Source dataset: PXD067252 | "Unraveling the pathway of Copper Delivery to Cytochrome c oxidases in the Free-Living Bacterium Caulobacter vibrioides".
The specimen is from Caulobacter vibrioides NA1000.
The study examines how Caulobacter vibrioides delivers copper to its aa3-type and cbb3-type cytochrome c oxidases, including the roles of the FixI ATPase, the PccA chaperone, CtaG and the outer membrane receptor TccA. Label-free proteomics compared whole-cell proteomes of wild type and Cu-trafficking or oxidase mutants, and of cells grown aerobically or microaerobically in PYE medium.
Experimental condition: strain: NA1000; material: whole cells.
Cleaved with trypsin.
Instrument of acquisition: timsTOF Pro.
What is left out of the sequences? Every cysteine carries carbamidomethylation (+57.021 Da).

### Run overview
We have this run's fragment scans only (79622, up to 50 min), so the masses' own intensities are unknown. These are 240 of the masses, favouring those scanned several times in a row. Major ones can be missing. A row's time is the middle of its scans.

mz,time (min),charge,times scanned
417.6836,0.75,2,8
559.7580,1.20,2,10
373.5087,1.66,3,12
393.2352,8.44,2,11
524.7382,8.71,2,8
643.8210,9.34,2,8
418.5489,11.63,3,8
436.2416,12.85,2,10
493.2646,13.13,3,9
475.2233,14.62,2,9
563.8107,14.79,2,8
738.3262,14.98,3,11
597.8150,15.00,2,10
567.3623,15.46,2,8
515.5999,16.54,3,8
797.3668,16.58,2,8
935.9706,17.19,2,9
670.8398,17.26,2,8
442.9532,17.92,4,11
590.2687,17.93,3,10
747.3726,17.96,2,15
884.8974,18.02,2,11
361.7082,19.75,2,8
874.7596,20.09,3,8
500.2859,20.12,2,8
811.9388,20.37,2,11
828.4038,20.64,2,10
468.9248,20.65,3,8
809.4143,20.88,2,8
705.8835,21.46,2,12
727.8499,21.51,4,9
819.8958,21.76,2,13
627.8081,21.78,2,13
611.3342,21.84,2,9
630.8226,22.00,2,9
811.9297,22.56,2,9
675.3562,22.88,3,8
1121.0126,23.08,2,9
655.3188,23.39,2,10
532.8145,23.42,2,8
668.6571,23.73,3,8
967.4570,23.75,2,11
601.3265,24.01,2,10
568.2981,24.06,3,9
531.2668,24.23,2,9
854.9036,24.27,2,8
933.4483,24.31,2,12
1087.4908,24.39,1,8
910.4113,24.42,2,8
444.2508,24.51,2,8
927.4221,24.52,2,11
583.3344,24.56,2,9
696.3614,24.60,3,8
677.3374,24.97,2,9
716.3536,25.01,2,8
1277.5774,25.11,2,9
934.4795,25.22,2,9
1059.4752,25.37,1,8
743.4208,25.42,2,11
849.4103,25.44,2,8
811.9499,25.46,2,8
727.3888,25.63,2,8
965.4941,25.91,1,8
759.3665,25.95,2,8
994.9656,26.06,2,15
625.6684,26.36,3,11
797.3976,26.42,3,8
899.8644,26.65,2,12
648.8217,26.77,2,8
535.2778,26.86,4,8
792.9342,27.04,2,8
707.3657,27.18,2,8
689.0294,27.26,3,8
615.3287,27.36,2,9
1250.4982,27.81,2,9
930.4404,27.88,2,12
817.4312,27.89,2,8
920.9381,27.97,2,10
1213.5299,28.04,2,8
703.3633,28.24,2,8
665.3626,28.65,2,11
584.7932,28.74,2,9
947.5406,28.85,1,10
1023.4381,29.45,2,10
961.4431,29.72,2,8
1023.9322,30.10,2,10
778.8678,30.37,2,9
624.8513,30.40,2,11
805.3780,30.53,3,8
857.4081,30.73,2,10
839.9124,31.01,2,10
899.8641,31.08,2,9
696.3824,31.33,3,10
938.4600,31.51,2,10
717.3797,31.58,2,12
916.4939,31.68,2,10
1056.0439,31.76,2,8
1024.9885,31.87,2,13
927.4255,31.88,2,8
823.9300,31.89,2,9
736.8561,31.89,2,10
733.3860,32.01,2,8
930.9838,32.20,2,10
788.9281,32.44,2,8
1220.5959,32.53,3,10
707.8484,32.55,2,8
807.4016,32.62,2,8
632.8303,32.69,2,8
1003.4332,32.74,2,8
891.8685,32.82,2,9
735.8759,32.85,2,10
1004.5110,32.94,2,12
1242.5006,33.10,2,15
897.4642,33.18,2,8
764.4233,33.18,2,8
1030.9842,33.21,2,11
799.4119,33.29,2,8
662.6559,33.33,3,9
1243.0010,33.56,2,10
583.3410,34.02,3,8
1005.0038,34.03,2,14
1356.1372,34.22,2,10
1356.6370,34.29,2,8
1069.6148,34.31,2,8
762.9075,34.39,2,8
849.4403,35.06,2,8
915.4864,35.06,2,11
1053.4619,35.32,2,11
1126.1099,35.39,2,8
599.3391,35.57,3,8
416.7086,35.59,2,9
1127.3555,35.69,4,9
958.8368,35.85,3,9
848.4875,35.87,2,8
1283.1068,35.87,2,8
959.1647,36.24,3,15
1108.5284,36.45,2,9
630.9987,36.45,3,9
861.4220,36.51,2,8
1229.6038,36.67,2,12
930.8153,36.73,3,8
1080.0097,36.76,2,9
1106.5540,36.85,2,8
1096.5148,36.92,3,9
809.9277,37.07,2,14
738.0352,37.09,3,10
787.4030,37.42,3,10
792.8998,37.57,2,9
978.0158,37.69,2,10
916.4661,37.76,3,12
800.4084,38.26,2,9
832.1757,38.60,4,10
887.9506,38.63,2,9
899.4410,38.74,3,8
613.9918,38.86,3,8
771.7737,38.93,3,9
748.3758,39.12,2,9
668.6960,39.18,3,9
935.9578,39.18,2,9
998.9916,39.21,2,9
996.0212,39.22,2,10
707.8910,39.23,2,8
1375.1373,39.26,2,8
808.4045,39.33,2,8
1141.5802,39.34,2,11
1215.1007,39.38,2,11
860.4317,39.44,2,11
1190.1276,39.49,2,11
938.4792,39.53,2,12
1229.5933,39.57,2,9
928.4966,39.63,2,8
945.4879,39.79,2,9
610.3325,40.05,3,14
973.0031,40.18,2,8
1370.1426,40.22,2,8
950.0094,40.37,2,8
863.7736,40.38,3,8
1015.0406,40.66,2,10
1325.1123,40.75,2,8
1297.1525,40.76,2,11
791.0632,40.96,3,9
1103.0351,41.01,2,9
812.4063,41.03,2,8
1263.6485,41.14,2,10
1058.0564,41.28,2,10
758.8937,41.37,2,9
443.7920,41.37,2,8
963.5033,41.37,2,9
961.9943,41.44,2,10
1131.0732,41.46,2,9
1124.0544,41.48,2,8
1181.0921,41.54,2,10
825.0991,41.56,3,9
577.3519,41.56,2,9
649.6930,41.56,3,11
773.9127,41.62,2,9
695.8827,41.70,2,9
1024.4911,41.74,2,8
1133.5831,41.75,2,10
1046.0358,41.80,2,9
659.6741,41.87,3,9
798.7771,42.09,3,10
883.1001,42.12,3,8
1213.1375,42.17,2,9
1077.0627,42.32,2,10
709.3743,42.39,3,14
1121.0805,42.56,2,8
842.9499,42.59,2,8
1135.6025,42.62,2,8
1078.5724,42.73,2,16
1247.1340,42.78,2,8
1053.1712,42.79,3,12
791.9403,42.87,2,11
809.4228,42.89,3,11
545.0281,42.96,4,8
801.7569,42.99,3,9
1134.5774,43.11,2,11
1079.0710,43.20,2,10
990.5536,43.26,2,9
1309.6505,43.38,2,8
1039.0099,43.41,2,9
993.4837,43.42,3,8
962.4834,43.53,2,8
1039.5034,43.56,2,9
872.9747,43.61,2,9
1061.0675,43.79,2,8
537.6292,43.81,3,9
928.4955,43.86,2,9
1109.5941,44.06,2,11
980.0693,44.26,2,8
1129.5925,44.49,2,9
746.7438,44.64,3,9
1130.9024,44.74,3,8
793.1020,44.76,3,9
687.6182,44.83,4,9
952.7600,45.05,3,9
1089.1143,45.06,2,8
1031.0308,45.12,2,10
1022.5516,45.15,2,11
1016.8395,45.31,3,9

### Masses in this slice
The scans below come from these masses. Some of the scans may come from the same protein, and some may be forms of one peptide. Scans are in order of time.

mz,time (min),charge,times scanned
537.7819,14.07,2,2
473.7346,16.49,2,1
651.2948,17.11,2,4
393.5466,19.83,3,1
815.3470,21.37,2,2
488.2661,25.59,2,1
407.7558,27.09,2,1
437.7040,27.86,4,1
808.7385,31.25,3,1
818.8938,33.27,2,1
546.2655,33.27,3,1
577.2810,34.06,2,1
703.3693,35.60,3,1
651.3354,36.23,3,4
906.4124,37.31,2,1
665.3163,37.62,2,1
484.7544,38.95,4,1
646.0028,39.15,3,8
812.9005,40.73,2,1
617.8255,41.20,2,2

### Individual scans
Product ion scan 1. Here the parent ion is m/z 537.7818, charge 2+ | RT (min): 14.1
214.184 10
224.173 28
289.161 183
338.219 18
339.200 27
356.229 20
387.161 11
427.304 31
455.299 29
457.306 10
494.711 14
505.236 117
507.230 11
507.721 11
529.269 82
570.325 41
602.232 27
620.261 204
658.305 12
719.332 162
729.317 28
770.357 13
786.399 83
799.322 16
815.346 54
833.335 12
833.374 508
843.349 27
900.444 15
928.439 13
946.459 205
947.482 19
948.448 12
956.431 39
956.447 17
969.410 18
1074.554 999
Fragment annotation: 289.161 y(2) +NR | 505.236 y(4) +TD | 620.261 y(5) +D | 719.332 y(6) +V | 833.374 y(7) +N | 946.459 y(8) +I | 356.229 b(3) +KIN | 455.299 b(4) +V | 570.325 b(5) +D | 786.399 b(7) +TD | 900.444 b(8) +N | 387.161 y(3)-NH3 | 224.173 b(2)-H2O | 338.219 b(3)-H2O | 339.200 b(3)-NH3 | 427.304 a(4) | 529.269 parent-NH3 2+ | 1074.554 parent
Hits:
1. KINVDTDNR, 99%
Protein: Fructose-1,6-bisphosphate aldolase (CCNA_03360, A0A0H3CBD8)

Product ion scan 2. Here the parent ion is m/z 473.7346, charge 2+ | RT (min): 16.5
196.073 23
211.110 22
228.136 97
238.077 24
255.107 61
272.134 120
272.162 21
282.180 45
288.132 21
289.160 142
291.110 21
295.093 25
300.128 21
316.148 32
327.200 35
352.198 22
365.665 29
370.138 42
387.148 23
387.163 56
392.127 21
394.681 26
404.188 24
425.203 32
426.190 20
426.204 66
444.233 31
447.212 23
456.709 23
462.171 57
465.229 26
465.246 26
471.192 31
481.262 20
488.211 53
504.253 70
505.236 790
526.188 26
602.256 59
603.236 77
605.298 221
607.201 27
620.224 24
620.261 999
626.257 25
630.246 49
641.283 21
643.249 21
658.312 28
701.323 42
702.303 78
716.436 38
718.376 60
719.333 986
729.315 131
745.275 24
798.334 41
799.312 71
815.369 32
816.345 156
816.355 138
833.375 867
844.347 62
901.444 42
Against scan 1, this peptide measures about 128.09 Da lighter. Recurring here: that scan's y(2), y(4), y(5), y(6) and y(7). Shifted by that mass: that scan's b(3) to 228.136 (b(2) here), b(4) to 327.200 (b(3) here), b(7) to 658.312 (b(6) here).
Fragment annotation: 289.160 y(2) +NR | 404.188 y(3) +D | 505.236 y(4) +T | 620.261 y(5) +D | 719.333 y(6) +V | 833.375 y(7) +N | 228.136 b(2) +IN | 327.200 b(3) +V | 658.312 b(6) +DTD | 272.134 y(2)-NH3 | 387.163 y(3)-NH3 | 488.211 y(4)-NH3 | 602.256 y(5)-H2O | 603.236 y(5)-NH3 | 701.323 y(6)-H2O | 702.303 y(6)-NH3 | 815.369 y(7)-H2O | 816.345 y(7)-NH3 | 211.110 b(2)-NH3 | 425.203 b(4)-NH3 | 641.283 b(6)-NH3 | 316.148 VDT internal
Hits:
1. INVDTDNR, 99%
Protein: Fructose-1,6-bisphosphate aldolase (CCNA_03360, A0A0H3CBD8)

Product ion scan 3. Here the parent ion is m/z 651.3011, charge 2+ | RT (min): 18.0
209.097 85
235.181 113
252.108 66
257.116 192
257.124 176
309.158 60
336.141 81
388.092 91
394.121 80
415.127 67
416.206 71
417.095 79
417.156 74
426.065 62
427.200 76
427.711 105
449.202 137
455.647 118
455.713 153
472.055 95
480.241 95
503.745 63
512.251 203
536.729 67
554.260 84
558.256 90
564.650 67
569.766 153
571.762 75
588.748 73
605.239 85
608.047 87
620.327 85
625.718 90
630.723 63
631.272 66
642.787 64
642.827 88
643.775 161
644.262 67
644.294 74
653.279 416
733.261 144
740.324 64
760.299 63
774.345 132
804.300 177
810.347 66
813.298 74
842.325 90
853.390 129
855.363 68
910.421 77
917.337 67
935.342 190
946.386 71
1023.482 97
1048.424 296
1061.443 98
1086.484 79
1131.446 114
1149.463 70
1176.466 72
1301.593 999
Fragment annotation: 853.390 y(7) | 427.200 y(7) 2+ | 910.421 y(8) +G | 455.713 y(8) 2+ | 1023.482 y(9) +L | 512.251 y(9) 2+ | 569.766 y(10) 2+ +D | 449.202 b(4) | 740.324 b(7) +PGH | 855.363 b(8) +D | 503.745 y(9)-NH3 2+ | 642.787 parent-NH3 2+ | 1301.593 parent
Hits:
1. YDLGPGHDHYK, 99%
Protein: Polysaccharide biosynthesis protein (CCNA_02361, A0A0H3C9M2)

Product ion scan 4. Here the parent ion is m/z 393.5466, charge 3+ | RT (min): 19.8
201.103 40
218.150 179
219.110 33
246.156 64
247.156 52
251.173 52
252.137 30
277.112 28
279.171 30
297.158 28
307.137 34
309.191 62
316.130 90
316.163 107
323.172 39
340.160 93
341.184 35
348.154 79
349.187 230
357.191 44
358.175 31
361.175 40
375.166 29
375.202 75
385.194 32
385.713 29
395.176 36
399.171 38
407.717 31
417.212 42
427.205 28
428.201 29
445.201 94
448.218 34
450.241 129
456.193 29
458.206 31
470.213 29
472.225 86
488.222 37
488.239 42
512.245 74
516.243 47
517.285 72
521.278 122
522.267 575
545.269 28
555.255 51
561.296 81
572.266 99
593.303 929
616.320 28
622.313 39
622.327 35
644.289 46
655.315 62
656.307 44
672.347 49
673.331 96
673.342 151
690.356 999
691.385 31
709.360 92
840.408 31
Fragment annotation: 218.150 y(2) +AK | 450.241 y(4) +TM | 521.278 y(5) +A | 622.327 y(6) +T | 709.360 y(7) +S | 840.408 y(8) +M | 252.137 y(5)-H2O 2+
Hits:
1. IKPMSTATMAK, 90%
Protein: Fructose-1,6-bisphosphate aldolase (CCNA_03360, A0A0H3CBD8)

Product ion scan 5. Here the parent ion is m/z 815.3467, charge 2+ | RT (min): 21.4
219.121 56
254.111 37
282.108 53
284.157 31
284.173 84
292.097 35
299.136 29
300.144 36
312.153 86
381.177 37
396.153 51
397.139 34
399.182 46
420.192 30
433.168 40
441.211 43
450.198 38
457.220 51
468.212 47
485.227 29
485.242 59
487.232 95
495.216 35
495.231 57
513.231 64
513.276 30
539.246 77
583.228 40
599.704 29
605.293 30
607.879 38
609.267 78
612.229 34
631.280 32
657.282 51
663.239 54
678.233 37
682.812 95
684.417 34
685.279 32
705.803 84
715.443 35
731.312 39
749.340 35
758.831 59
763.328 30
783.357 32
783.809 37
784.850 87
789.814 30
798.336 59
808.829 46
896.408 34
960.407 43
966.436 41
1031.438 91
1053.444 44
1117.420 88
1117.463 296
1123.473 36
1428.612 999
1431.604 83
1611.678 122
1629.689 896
Fragment annotation: 284.173 y(2) +HK | 1117.463 y(9) | 1428.612 y(12) +PDV | 299.136 b(3) +NSP | 513.231 b(5) +DV | 631.280 y(5)-H2O | 966.436 y(8)-CH4SO | 657.282 y(11)-H2O 2+ | 705.803 y(12)-H2O 2+ | 282.108 b(3)-NH3 | 396.153 b(4)-H2O | 397.139 b(4)-NH3 | 495.216 b(5)-H2O | 1629.689 parent | 312.153 PDV internal
Hits:
1. NSPDVSAYM(ox)YSDHK, 90%
Protein: Acetyltransferase flmH (flmH, A0A0H3C854)

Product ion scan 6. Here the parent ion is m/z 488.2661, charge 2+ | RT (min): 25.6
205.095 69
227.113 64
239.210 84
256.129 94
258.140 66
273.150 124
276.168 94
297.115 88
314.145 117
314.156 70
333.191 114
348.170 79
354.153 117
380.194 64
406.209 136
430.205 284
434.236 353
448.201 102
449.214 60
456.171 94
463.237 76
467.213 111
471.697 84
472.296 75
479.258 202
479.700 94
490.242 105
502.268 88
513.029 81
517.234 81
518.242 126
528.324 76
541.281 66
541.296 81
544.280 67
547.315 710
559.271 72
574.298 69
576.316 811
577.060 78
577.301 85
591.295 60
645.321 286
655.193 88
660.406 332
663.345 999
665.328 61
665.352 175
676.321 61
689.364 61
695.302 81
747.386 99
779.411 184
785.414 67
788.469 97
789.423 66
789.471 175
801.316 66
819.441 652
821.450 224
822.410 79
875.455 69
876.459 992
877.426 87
Fragment annotation: 479.258 y(4) | 576.316 y(5) +P | 663.345 y(6) +S | 819.441 y(8) +GV | 876.459 y(9) +G | 258.140 y(2)-NH3
Hits:
1. VGGVSPFGQK, 99%
Protein: Cys-tRNA(Pro)/Cys-tRNA(Cys) deacylase (CCNA_01014, A0A0H3C8E7)
Looks chimeric with: DAGAIIASTR/2 at m/z 487.77, with 276.168 y(2) | 434.236 y(4) | 541.296 b(6) | 660.406 y(6) | 788.469 y(8)

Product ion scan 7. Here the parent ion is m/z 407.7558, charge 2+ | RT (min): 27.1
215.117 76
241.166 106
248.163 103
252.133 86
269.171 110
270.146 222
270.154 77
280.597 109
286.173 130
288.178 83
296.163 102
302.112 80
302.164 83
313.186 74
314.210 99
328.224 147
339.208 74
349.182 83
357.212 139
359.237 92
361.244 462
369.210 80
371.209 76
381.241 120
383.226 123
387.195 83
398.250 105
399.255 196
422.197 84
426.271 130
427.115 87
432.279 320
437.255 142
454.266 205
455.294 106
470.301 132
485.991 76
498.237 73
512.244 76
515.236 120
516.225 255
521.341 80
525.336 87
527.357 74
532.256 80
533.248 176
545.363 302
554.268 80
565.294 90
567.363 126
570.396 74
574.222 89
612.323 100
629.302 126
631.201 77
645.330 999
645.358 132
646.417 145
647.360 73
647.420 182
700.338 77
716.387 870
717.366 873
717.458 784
Fragment annotation: 248.163 y(2) +TK | 361.244 y(3) +L | 432.279 y(4) +A | 545.363 y(5) +I | 646.417 y(6) +T | 717.458 y(7) +A | 270.146 b(3) +PAT | 383.226 b(4) +I | 454.266 b(5) +A | 527.357 y(5)-H2O | 252.133 b(3)-H2O | 426.271 a(5) | 357.212 ATIA internal
Hits:
1. PATIALTK, 99%
Protein: Cys-tRNA(Pro)/Cys-tRNA(Cys) deacylase (CCNA_01014, A0A0H3C8E7)

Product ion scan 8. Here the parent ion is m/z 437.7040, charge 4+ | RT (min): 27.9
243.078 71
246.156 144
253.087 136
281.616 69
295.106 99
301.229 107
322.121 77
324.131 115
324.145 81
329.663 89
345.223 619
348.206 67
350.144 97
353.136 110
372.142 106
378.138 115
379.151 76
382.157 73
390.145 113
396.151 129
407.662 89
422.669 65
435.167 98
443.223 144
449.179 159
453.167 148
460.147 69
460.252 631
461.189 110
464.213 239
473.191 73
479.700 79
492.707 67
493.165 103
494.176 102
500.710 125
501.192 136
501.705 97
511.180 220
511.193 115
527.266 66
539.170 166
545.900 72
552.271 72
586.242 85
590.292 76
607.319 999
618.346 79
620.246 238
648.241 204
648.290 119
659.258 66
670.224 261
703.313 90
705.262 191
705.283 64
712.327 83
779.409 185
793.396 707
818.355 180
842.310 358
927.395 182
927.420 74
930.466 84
Fragment annotation: 246.156 y(2) +AR | 345.223 y(3) +V | 460.252 y(4) +D | 607.319 y(5) +F | 793.396 y(6) +W | 930.466 y(7) +H | 703.313 b(6) | 818.355 b(7) +D | 443.223 y(4)-NH3 | 590.292 y(5)-NH3 | 324.131 GHE internal | 378.138 HEE-H2O internal | 396.151 HEE internal | 449.179 WFD internal | 511.180 EEHD internal | 586.242 DHWF internal
Hits:
1. IGHEEHDHWFDVAR, 99%
Protein: Acetyltransferase flmH (flmH, A0A0H3C854)

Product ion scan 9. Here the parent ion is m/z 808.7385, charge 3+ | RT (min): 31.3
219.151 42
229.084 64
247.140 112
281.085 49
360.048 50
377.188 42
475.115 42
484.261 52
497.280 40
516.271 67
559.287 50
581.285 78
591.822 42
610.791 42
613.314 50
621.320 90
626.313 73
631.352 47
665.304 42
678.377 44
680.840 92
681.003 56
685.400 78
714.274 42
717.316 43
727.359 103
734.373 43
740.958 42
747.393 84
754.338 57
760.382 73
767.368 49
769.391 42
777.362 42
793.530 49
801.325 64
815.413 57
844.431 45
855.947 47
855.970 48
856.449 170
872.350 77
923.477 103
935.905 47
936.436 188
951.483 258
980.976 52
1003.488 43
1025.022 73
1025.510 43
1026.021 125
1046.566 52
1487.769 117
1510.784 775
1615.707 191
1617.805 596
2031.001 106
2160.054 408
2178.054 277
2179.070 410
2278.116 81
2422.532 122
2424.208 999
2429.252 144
Fragment annotation: 815.413 y(15) 2+ | 951.483 y(19) 2+ | 1025.022 y(20) 2+ +F | 2178.054 y(21) +E | 247.140 b(2) +FV | 1487.769 b(14) | 2278.116 b(22) | 2031.001 y(20)-H2O | 2160.054 y(21)-H2O | 777.362 b(8)-H2O | 219.151 a(2) | 2424.208 parent | 2179.070 y(21) isotope
Hits:
1. FVEFGSAGHADKIKPMSTATMAK, 90%
Protein: Fructose-1,6-bisphosphate aldolase (CCNA_03360, A0A0H3CBD8)

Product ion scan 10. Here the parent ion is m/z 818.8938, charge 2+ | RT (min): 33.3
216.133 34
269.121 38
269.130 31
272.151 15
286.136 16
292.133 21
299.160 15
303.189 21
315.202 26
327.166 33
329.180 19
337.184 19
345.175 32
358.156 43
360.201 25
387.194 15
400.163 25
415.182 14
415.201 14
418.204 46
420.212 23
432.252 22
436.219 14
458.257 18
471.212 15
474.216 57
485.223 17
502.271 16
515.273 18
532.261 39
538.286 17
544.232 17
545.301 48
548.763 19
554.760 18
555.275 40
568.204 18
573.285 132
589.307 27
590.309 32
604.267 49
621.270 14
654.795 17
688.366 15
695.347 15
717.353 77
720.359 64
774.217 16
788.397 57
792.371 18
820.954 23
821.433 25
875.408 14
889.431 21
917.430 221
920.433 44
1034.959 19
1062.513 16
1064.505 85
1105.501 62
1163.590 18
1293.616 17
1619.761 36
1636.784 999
Fragment annotation: 418.204 y(4) | 604.267 y(6) +AD | 717.353 y(7) +L | 788.397 y(8) +A | 917.430 y(9) +E | 1064.505 y(10) +F | 216.133 b(2) +SK | 345.175 b(3) +E | 474.216 b(4) +E | 573.285 b(5) +V | 720.359 b(6) +F | 920.433 b(8) +EA | 327.166 b(3)-H2O | 555.275 b(5)-H2O | 1636.784 parent | 415.182 LADD internal
Hits:
1. SKEEVFEALADDGAR, 99%
Protein: TetR-family transcriptional regulator (CCNA_00811, A0A0H3C7V1)
Looks chimeric with: GALSAMGMDNVSAAGAGR/2 at m/z 818.39, with 329.180 b(4) | 502.271 y(6) | 589.307 y(7) | 1105.501 y(12)

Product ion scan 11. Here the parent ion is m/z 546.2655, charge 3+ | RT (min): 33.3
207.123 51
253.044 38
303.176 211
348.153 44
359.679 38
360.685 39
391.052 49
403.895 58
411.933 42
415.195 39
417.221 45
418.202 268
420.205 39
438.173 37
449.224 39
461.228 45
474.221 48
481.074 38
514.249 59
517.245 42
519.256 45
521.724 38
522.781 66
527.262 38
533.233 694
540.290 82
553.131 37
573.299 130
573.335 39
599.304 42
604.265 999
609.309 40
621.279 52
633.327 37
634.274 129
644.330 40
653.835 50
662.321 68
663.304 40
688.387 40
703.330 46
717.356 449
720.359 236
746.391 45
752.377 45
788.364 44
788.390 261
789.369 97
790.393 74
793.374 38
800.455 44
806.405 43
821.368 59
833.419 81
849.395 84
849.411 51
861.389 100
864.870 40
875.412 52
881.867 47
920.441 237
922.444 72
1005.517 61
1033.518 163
The same neutral mass as scan 10, at another charge and at about the same time. The peaks in common include that scan's b(4), b(5), b(6), b(8), y(4), y(6), y(7) and y(8).
Fragment annotation: 303.176 y(3) +GAR | 418.202 y(4) +D | 533.233 y(5) +D | 604.265 y(6) +A | 717.356 y(7) +L | 788.390 y(8) +A | 474.221 b(4) | 573.299 b(5) +V | 720.359 b(6) +F | 360.685 b(6) 2+ | 849.395 b(7) +E | 920.441 b(8) +A | 1033.518 b(9) +L | 703.330 b(6)-NH3
Hits:
1. SKEEVFEALADDGAR, 99%
Protein: TetR-family transcriptional regulator (CCNA_00811, A0A0H3C7V1)

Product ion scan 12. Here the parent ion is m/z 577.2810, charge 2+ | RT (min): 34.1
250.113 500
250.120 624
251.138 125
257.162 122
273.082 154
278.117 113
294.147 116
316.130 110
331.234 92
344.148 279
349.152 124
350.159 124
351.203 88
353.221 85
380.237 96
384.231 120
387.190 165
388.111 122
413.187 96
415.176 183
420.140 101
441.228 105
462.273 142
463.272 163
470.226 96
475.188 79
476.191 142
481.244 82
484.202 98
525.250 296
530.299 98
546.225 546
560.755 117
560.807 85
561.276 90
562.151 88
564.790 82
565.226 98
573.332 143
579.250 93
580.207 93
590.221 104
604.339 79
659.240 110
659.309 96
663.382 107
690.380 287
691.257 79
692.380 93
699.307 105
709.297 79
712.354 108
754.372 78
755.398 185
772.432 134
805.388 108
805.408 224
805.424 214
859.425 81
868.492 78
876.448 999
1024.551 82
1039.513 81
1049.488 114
Fragment annotation: 331.234 y(3) +LAK | 462.273 y(4) +M | 690.380 y(6) +DI | 805.408 y(7) +N(deam) | 876.448 y(8) +A | 1039.513 y(9) +Y | 278.117 b(2) +NY | 349.152 b(3) +A | 859.425 y(8)-NH3 | 250.120 a(2) | 475.188 N(deam)DIM internal
Hits:
1. NYAN(deam)DIMLAK, 98%
Protein: Fructose-1,6-bisphosphate aldolase (CCNA_03360, A0A0H3CBD8)

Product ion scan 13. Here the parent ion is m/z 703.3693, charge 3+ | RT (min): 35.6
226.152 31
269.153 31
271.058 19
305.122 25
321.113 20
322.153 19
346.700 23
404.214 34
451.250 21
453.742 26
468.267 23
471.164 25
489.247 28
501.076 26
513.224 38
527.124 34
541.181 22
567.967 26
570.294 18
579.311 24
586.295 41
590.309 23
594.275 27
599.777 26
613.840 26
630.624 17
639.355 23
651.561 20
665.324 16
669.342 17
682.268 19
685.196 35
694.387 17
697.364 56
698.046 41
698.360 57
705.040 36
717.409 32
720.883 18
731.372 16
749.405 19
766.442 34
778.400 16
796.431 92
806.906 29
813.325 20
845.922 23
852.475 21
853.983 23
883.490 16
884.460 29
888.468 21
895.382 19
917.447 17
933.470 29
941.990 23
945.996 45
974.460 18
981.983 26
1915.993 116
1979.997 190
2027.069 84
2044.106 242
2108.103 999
Fragment annotation: 884.460 y(15) 2+ | 941.990 y(16) 2+ +D | 1979.997 y(17) +P | 226.152 b(2) +KP | 513.224 b(5) +DGD | 796.431 b(8) +VLA | 451.250 y(3)-NH3 | 346.700 y(5)-H2O 2+ | 933.470 y(16)-NH3 2+ | 981.983 y(17)-NH3 2+ | 778.400 b(8)-H2O | 1915.993 b(17)-H2O | 697.364 parent-H2O 3+ | 2108.103 parent
Hits:
1. KPDGDVLAM(ox)NVIEEIHRR, 90%
Protein: Fructose-1,6-bisphosphate aldolase (CCNA_03360, A0A0H3CBD8)

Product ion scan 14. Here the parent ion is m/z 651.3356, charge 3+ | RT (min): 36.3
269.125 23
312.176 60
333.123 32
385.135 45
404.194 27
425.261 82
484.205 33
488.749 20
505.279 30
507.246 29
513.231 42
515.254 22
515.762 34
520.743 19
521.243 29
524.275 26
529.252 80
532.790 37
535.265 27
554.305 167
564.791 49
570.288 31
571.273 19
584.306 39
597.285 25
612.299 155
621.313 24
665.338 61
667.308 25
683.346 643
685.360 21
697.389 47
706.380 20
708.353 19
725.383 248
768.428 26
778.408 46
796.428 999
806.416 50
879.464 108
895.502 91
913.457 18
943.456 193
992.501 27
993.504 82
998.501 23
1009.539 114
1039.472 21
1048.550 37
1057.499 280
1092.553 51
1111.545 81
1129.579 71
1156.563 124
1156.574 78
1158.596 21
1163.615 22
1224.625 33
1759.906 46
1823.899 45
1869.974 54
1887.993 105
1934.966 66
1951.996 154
Relative to scan 13, the neutral mass is about 156.10 Da lighter. The peaks in common include scan 13's b(5) and b(8). Shifted by that mass, divided by the ion's charge: that scan's y(15) 2+ to 806.416 (y(14) 2+ here), y(17) to 1823.899 (y(16) here).
Fragment annotation: 312.176 y(2) +HR | 425.261 y(3) +I | 554.305 y(4) +E | 683.346 y(5) +E | 895.502 y(7) +VI | 1009.539 y(8) +N | 505.279 y(8) 2+ | 1156.574 y(9) +M(ox) | 806.416 y(14) 2+ | 1823.899 y(16) +PD | 513.231 b(5) | 612.299 b(6) +V | 725.383 b(7) +L | 796.428 b(8) +A | 943.456 b(9) +M(ox) | 1057.499 b(10) +N | 529.252 b(10) 2+ | 1156.563 b(11) +V | 665.338 y(5)-H2O | 992.501 y(8)-NH3 | 570.288 y(9)-NH3 2+ | 1163.615 y(10)-CH4SO | 1759.906 y(16)-CH4SO | 708.353 b(7)-NH3 | 778.408 b(8)-H2O | 879.464 b(9)-CH4SO | 993.504 b(10)-CH4SO | 1039.472 b(10)-H2O | 520.743 b(10)-NH3 2+ | 584.306 a(6) | 697.389 a(7) | 768.428 a(8) | 1951.996 parent | 333.123 AM(ox)N internal | 385.135 PDGD internal | 484.205 PDGDV internal | 597.285 PDGDVL internal
Hits:
1. KPDGDVLAM(ox)NVIEEIHR, 99%
Protein: Fructose-1,6-bisphosphate aldolase (CCNA_03360, A0A0H3CBD8)

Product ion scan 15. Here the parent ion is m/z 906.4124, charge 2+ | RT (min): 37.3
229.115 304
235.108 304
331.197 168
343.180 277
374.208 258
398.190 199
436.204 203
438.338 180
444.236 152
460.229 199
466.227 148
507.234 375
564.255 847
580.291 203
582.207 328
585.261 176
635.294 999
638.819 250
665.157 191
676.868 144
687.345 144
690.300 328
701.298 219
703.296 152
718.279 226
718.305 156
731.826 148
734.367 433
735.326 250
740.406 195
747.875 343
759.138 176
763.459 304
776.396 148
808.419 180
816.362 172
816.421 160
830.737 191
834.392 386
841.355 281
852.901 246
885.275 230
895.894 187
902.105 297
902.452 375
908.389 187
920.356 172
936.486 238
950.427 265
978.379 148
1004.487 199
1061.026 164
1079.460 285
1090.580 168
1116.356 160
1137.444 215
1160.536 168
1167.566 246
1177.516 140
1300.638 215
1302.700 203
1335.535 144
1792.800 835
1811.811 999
Fragment annotation: 436.204 y(3) +NM(ox)R | 507.234 y(4) +A | 564.255 y(5) +G | 635.294 y(6) +A | 734.367 y(7) +V | 735.326 b(6) | 834.392 b(7) +V | 1177.516 b(10) +DEV | 816.362 b(7)-H2O | 1811.811 parent
Hits:
1. ELSFEEVDEVAGANM(ox)R, 90%
Protein: Killing protein CdzC (cdzC, A0A0H3IXM9)

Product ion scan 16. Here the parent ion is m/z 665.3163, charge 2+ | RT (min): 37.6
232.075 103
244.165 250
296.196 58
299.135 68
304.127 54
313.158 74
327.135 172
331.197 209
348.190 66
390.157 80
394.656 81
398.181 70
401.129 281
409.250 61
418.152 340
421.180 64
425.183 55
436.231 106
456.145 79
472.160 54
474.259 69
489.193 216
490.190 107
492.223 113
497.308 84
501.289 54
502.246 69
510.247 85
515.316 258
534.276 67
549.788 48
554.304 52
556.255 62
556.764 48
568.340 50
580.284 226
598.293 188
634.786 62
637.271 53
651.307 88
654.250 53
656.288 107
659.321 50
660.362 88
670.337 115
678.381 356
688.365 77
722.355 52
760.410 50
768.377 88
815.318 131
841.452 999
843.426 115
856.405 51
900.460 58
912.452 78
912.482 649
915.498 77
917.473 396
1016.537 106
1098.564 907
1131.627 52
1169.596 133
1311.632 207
Fragment annotation: 244.165 y(2) +PK | 331.197 y(3) +S | 515.316 y(5) +LA | 678.381 y(6) +Y | 841.452 y(7) +Y | 912.482 y(8) +A | 1098.564 y(9) +W | 549.788 y(9) 2+ | 1169.596 y(10) +A | 232.075 b(2) +CA | 418.152 b(3) +W | 489.193 b(4) +A | 815.318 b(6) +YY | 497.308 y(5)-H2O | 660.362 y(6)-H2O | 390.157 a(3) | 327.135 YY internal | 348.190 YLA internal | 492.223 AWAY internal
Hits:
1. CAWAYYLASPK, 99%
Protein: Acetyltransferase flmH (flmH, A0A0H3C854)

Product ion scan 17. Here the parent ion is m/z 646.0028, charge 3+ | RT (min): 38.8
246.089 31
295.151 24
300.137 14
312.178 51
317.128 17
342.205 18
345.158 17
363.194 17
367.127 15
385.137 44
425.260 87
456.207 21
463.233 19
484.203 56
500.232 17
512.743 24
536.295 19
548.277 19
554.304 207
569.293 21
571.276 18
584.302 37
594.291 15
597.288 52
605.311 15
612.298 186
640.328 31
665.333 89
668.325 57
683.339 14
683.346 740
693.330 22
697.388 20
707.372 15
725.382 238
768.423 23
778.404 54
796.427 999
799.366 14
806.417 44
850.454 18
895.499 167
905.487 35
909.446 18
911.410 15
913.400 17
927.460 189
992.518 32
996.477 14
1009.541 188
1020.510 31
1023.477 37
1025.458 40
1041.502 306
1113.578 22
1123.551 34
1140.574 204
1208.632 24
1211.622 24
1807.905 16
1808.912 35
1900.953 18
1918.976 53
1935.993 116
Relative to scan 14, this peptide measures about 16.00 Da lighter. Shared peaks include scan 14's b(7), b(8), y(2), y(3), y(4), y(5), y(7) and y(8). Shifted by that mass: scan 14's b(9) to 927.460, b(10) to 1041.502, b(11) to 1140.574, y(16) to 1807.905.
Fragment annotation: 312.178 y(2) +HR | 425.260 y(3) +I | 554.304 y(4) +E | 683.346 y(5) +E | 895.499 y(7) +VI | 1009.541 y(8) +N | 1211.622 y(10) +AM | 1807.905 y(16) | 612.298 b(6) | 725.382 b(7) +L | 363.194 b(7) 2+ | 796.427 b(8) +A | 927.460 b(9) +M | 1041.502 b(10) +N | 1140.574 b(11) +V | 295.151 y(2)-NH3 | 536.295 y(4)-H2O | 665.333 y(5)-H2O | 992.518 y(8)-NH3 | 594.291 b(6)-H2O | 707.372 b(7)-H2O | 778.404 b(8)-H2O | 909.446 b(9)-H2O | 512.743 b(10)-NH3 2+ | 1123.551 b(11)-NH3 | 683.339 b(13)-NH3 2+ | 584.302 a(6) | 697.388 a(7) | 768.423 a(8) | 640.328 parent-NH3 3+ | 1935.993 parent | 246.089 MN internal | 317.128 AMN internal | 345.158 MNV internal | 385.137 PDGD internal | 484.203 PDGDV internal | 597.288 PDGDVL internal
Hits:
1. KPDGDVLAMNVIEEIHR, 99%
Protein: Fructose-1,6-bisphosphate aldolase (CCNA_03360, A0A0H3CBD8)

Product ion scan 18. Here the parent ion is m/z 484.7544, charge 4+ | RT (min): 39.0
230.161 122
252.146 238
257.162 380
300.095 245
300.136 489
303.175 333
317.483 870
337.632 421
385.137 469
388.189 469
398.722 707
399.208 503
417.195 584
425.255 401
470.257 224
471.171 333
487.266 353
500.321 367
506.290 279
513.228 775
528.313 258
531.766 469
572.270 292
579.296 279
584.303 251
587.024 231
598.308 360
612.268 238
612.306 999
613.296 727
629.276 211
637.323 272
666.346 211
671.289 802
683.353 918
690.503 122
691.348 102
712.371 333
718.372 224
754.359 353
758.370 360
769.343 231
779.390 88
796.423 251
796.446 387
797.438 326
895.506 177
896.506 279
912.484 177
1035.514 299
The same neutral mass as scan 17, at another charge and at about the same time. Shared peaks include that scan's b(6), b(8), y(5) and y(7).
Fragment annotation: 683.353 y(5) | 796.446 y(6) +I | 398.722 y(6) 2+ | 895.506 y(7) +V | 513.228 b(5) | 612.306 b(6) +V | 796.423 b(8) +LA | 779.390 b(8)-NH3 | 584.303 a(6) | 385.137 PDGD internal
Hits:
1. KPDGDVLAMNVIEEIHR, 90%
Protein: Fructose-1,6-bisphosphate aldolase (CCNA_03360, A0A0H3CBD8)

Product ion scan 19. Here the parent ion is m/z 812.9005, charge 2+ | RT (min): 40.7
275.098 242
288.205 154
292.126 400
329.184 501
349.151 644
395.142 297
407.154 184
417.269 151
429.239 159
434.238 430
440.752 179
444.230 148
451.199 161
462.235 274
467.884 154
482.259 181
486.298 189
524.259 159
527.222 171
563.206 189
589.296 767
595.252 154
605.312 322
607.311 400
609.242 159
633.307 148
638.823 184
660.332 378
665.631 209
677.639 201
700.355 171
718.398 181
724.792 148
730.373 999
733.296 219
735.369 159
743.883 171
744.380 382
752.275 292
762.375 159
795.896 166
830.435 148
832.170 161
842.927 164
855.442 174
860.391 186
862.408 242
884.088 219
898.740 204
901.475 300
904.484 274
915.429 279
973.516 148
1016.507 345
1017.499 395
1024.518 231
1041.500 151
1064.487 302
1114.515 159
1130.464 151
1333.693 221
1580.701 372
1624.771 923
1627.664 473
Fragment annotation: 589.296 y(5) | 660.332 y(6) +A | 830.435 y(8) +VA | 901.475 y(9) +A | 1016.507 y(10) +D | 638.823 y(12) 2+ +LF | 1333.693 y(13) +G | 292.126 b(2) +YQ | 349.151 b(3) +G | 462.235 b(4) +L | 275.098 b(2)-NH3 | 444.230 b(4)-H2O | 434.238 a(4)
Hits:
1. YQGLFDAVAAGDLER, 99%
Protein: GntR-family transcriptional regulator (CCNA_01854, A0A0H3C8C4)

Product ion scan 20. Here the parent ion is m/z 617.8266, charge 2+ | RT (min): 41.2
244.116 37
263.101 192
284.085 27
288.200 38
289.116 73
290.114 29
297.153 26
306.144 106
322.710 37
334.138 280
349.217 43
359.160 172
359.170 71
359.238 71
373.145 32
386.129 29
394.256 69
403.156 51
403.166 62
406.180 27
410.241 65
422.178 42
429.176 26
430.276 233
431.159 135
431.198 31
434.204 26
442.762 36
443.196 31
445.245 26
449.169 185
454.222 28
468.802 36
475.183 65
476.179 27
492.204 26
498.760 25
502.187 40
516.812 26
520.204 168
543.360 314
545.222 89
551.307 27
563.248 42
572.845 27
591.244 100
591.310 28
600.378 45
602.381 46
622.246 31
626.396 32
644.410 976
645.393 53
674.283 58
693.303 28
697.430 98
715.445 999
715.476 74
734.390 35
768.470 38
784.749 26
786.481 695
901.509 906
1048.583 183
Fragment annotation: none made
Hits: unassigned

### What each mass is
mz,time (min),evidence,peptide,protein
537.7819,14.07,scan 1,KINVDTDNR,"Fructose-1,6-bisphosphate aldolase (A0A0H3CBD8)"
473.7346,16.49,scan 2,INVDTDNR,"Fructose-1,6-bisphosphate aldolase (A0A0H3CBD8)"
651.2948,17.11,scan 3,YDLGPGHDHYK,Polysaccharide biosynthesis protein (A0A0H3C9M2)
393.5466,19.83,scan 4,IKPMSTATMAK,"Fructose-1,6-bisphosphate aldolase (A0A0H3CBD8)"
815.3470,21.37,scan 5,NSPDVSAYM(ox)YSDHK,flmH
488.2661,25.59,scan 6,VGGVSPFGQK,Cys-tRNA(Pro)/Cys-tRNA(Cys) deacylase (A0A0H3C8E7)
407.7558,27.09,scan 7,PATIALTK,Cys-tRNA(Pro)/Cys-tRNA(Cys) deacylase (A0A0H3C8E7)
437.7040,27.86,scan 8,IGHEEHDHWFDVAR,flmH
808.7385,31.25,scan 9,FVEFGSAGHADKIKPMSTATMAK,"Fructose-1,6-bisphosphate aldolase (A0A0H3CBD8)"
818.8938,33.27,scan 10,SKEEVFEALADDGAR,TetR-family transcriptional regulator (A0A0H3C7V1)
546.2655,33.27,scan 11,SKEEVFEALADDGAR,TetR-family transcriptional regulator (A0A0H3C7V1)
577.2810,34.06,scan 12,NYAN(deam)DIMLAK,"Fructose-1,6-bisphosphate aldolase (A0A0H3CBD8)"
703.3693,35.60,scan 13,KPDGDVLAM(ox)NVIEEIHRR,"Fructose-1,6-bisphosphate aldolase (A0A0H3CBD8)"
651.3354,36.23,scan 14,KPDGDVLAM(ox)NVIEEIHR,"Fructose-1,6-bisphosphate aldolase (A0A0H3CBD8)"
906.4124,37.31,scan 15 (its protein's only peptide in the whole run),ELSFEEVDEVAGANM(ox)R,cdzC (rests on one peptide)
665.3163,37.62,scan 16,CAWAYYLASPK,flmH
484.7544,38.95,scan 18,KPDGDVLAMNVIEEIHR,"Fructose-1,6-bisphosphate aldolase (A0A0H3CBD8)"
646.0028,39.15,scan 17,KPDGDVLAMNVIEEIHR,"Fructose-1,6-bisphosphate aldolase (A0A0H3CBD8)"
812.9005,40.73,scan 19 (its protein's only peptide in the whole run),YQGLFDAVAAGDLER,GntR-family transcriptional regulator (A0A0H3C8C4) (rests on one peptide)
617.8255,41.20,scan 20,unknown,-

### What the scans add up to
- Scans 1, 2, 4, 9, 12, 13, 14, 17 and 18: 7 peptides of Fructose-1,6-bisphosphate aldolase (CCNA_03360, A0A0H3CBD8). These scans cover residues 55-64, 206-223, 273-281 and 320-342 of its 363 residues.
- Scans 5, 8 and 16: 3 peptides of Acetyltransferase flmH (flmH, A0A0H3C854). These scans cover residues 22-49 and 81-91 of its 193 residues.
- Scans 6 and 7: 2 peptides of Cys-tRNA(Pro)/Cys-tRNA(Cys) deacylase (CCNA_01014, A0A0H3C8E7). These scans cover residues 6-13 and 100-109 of its 158 residues.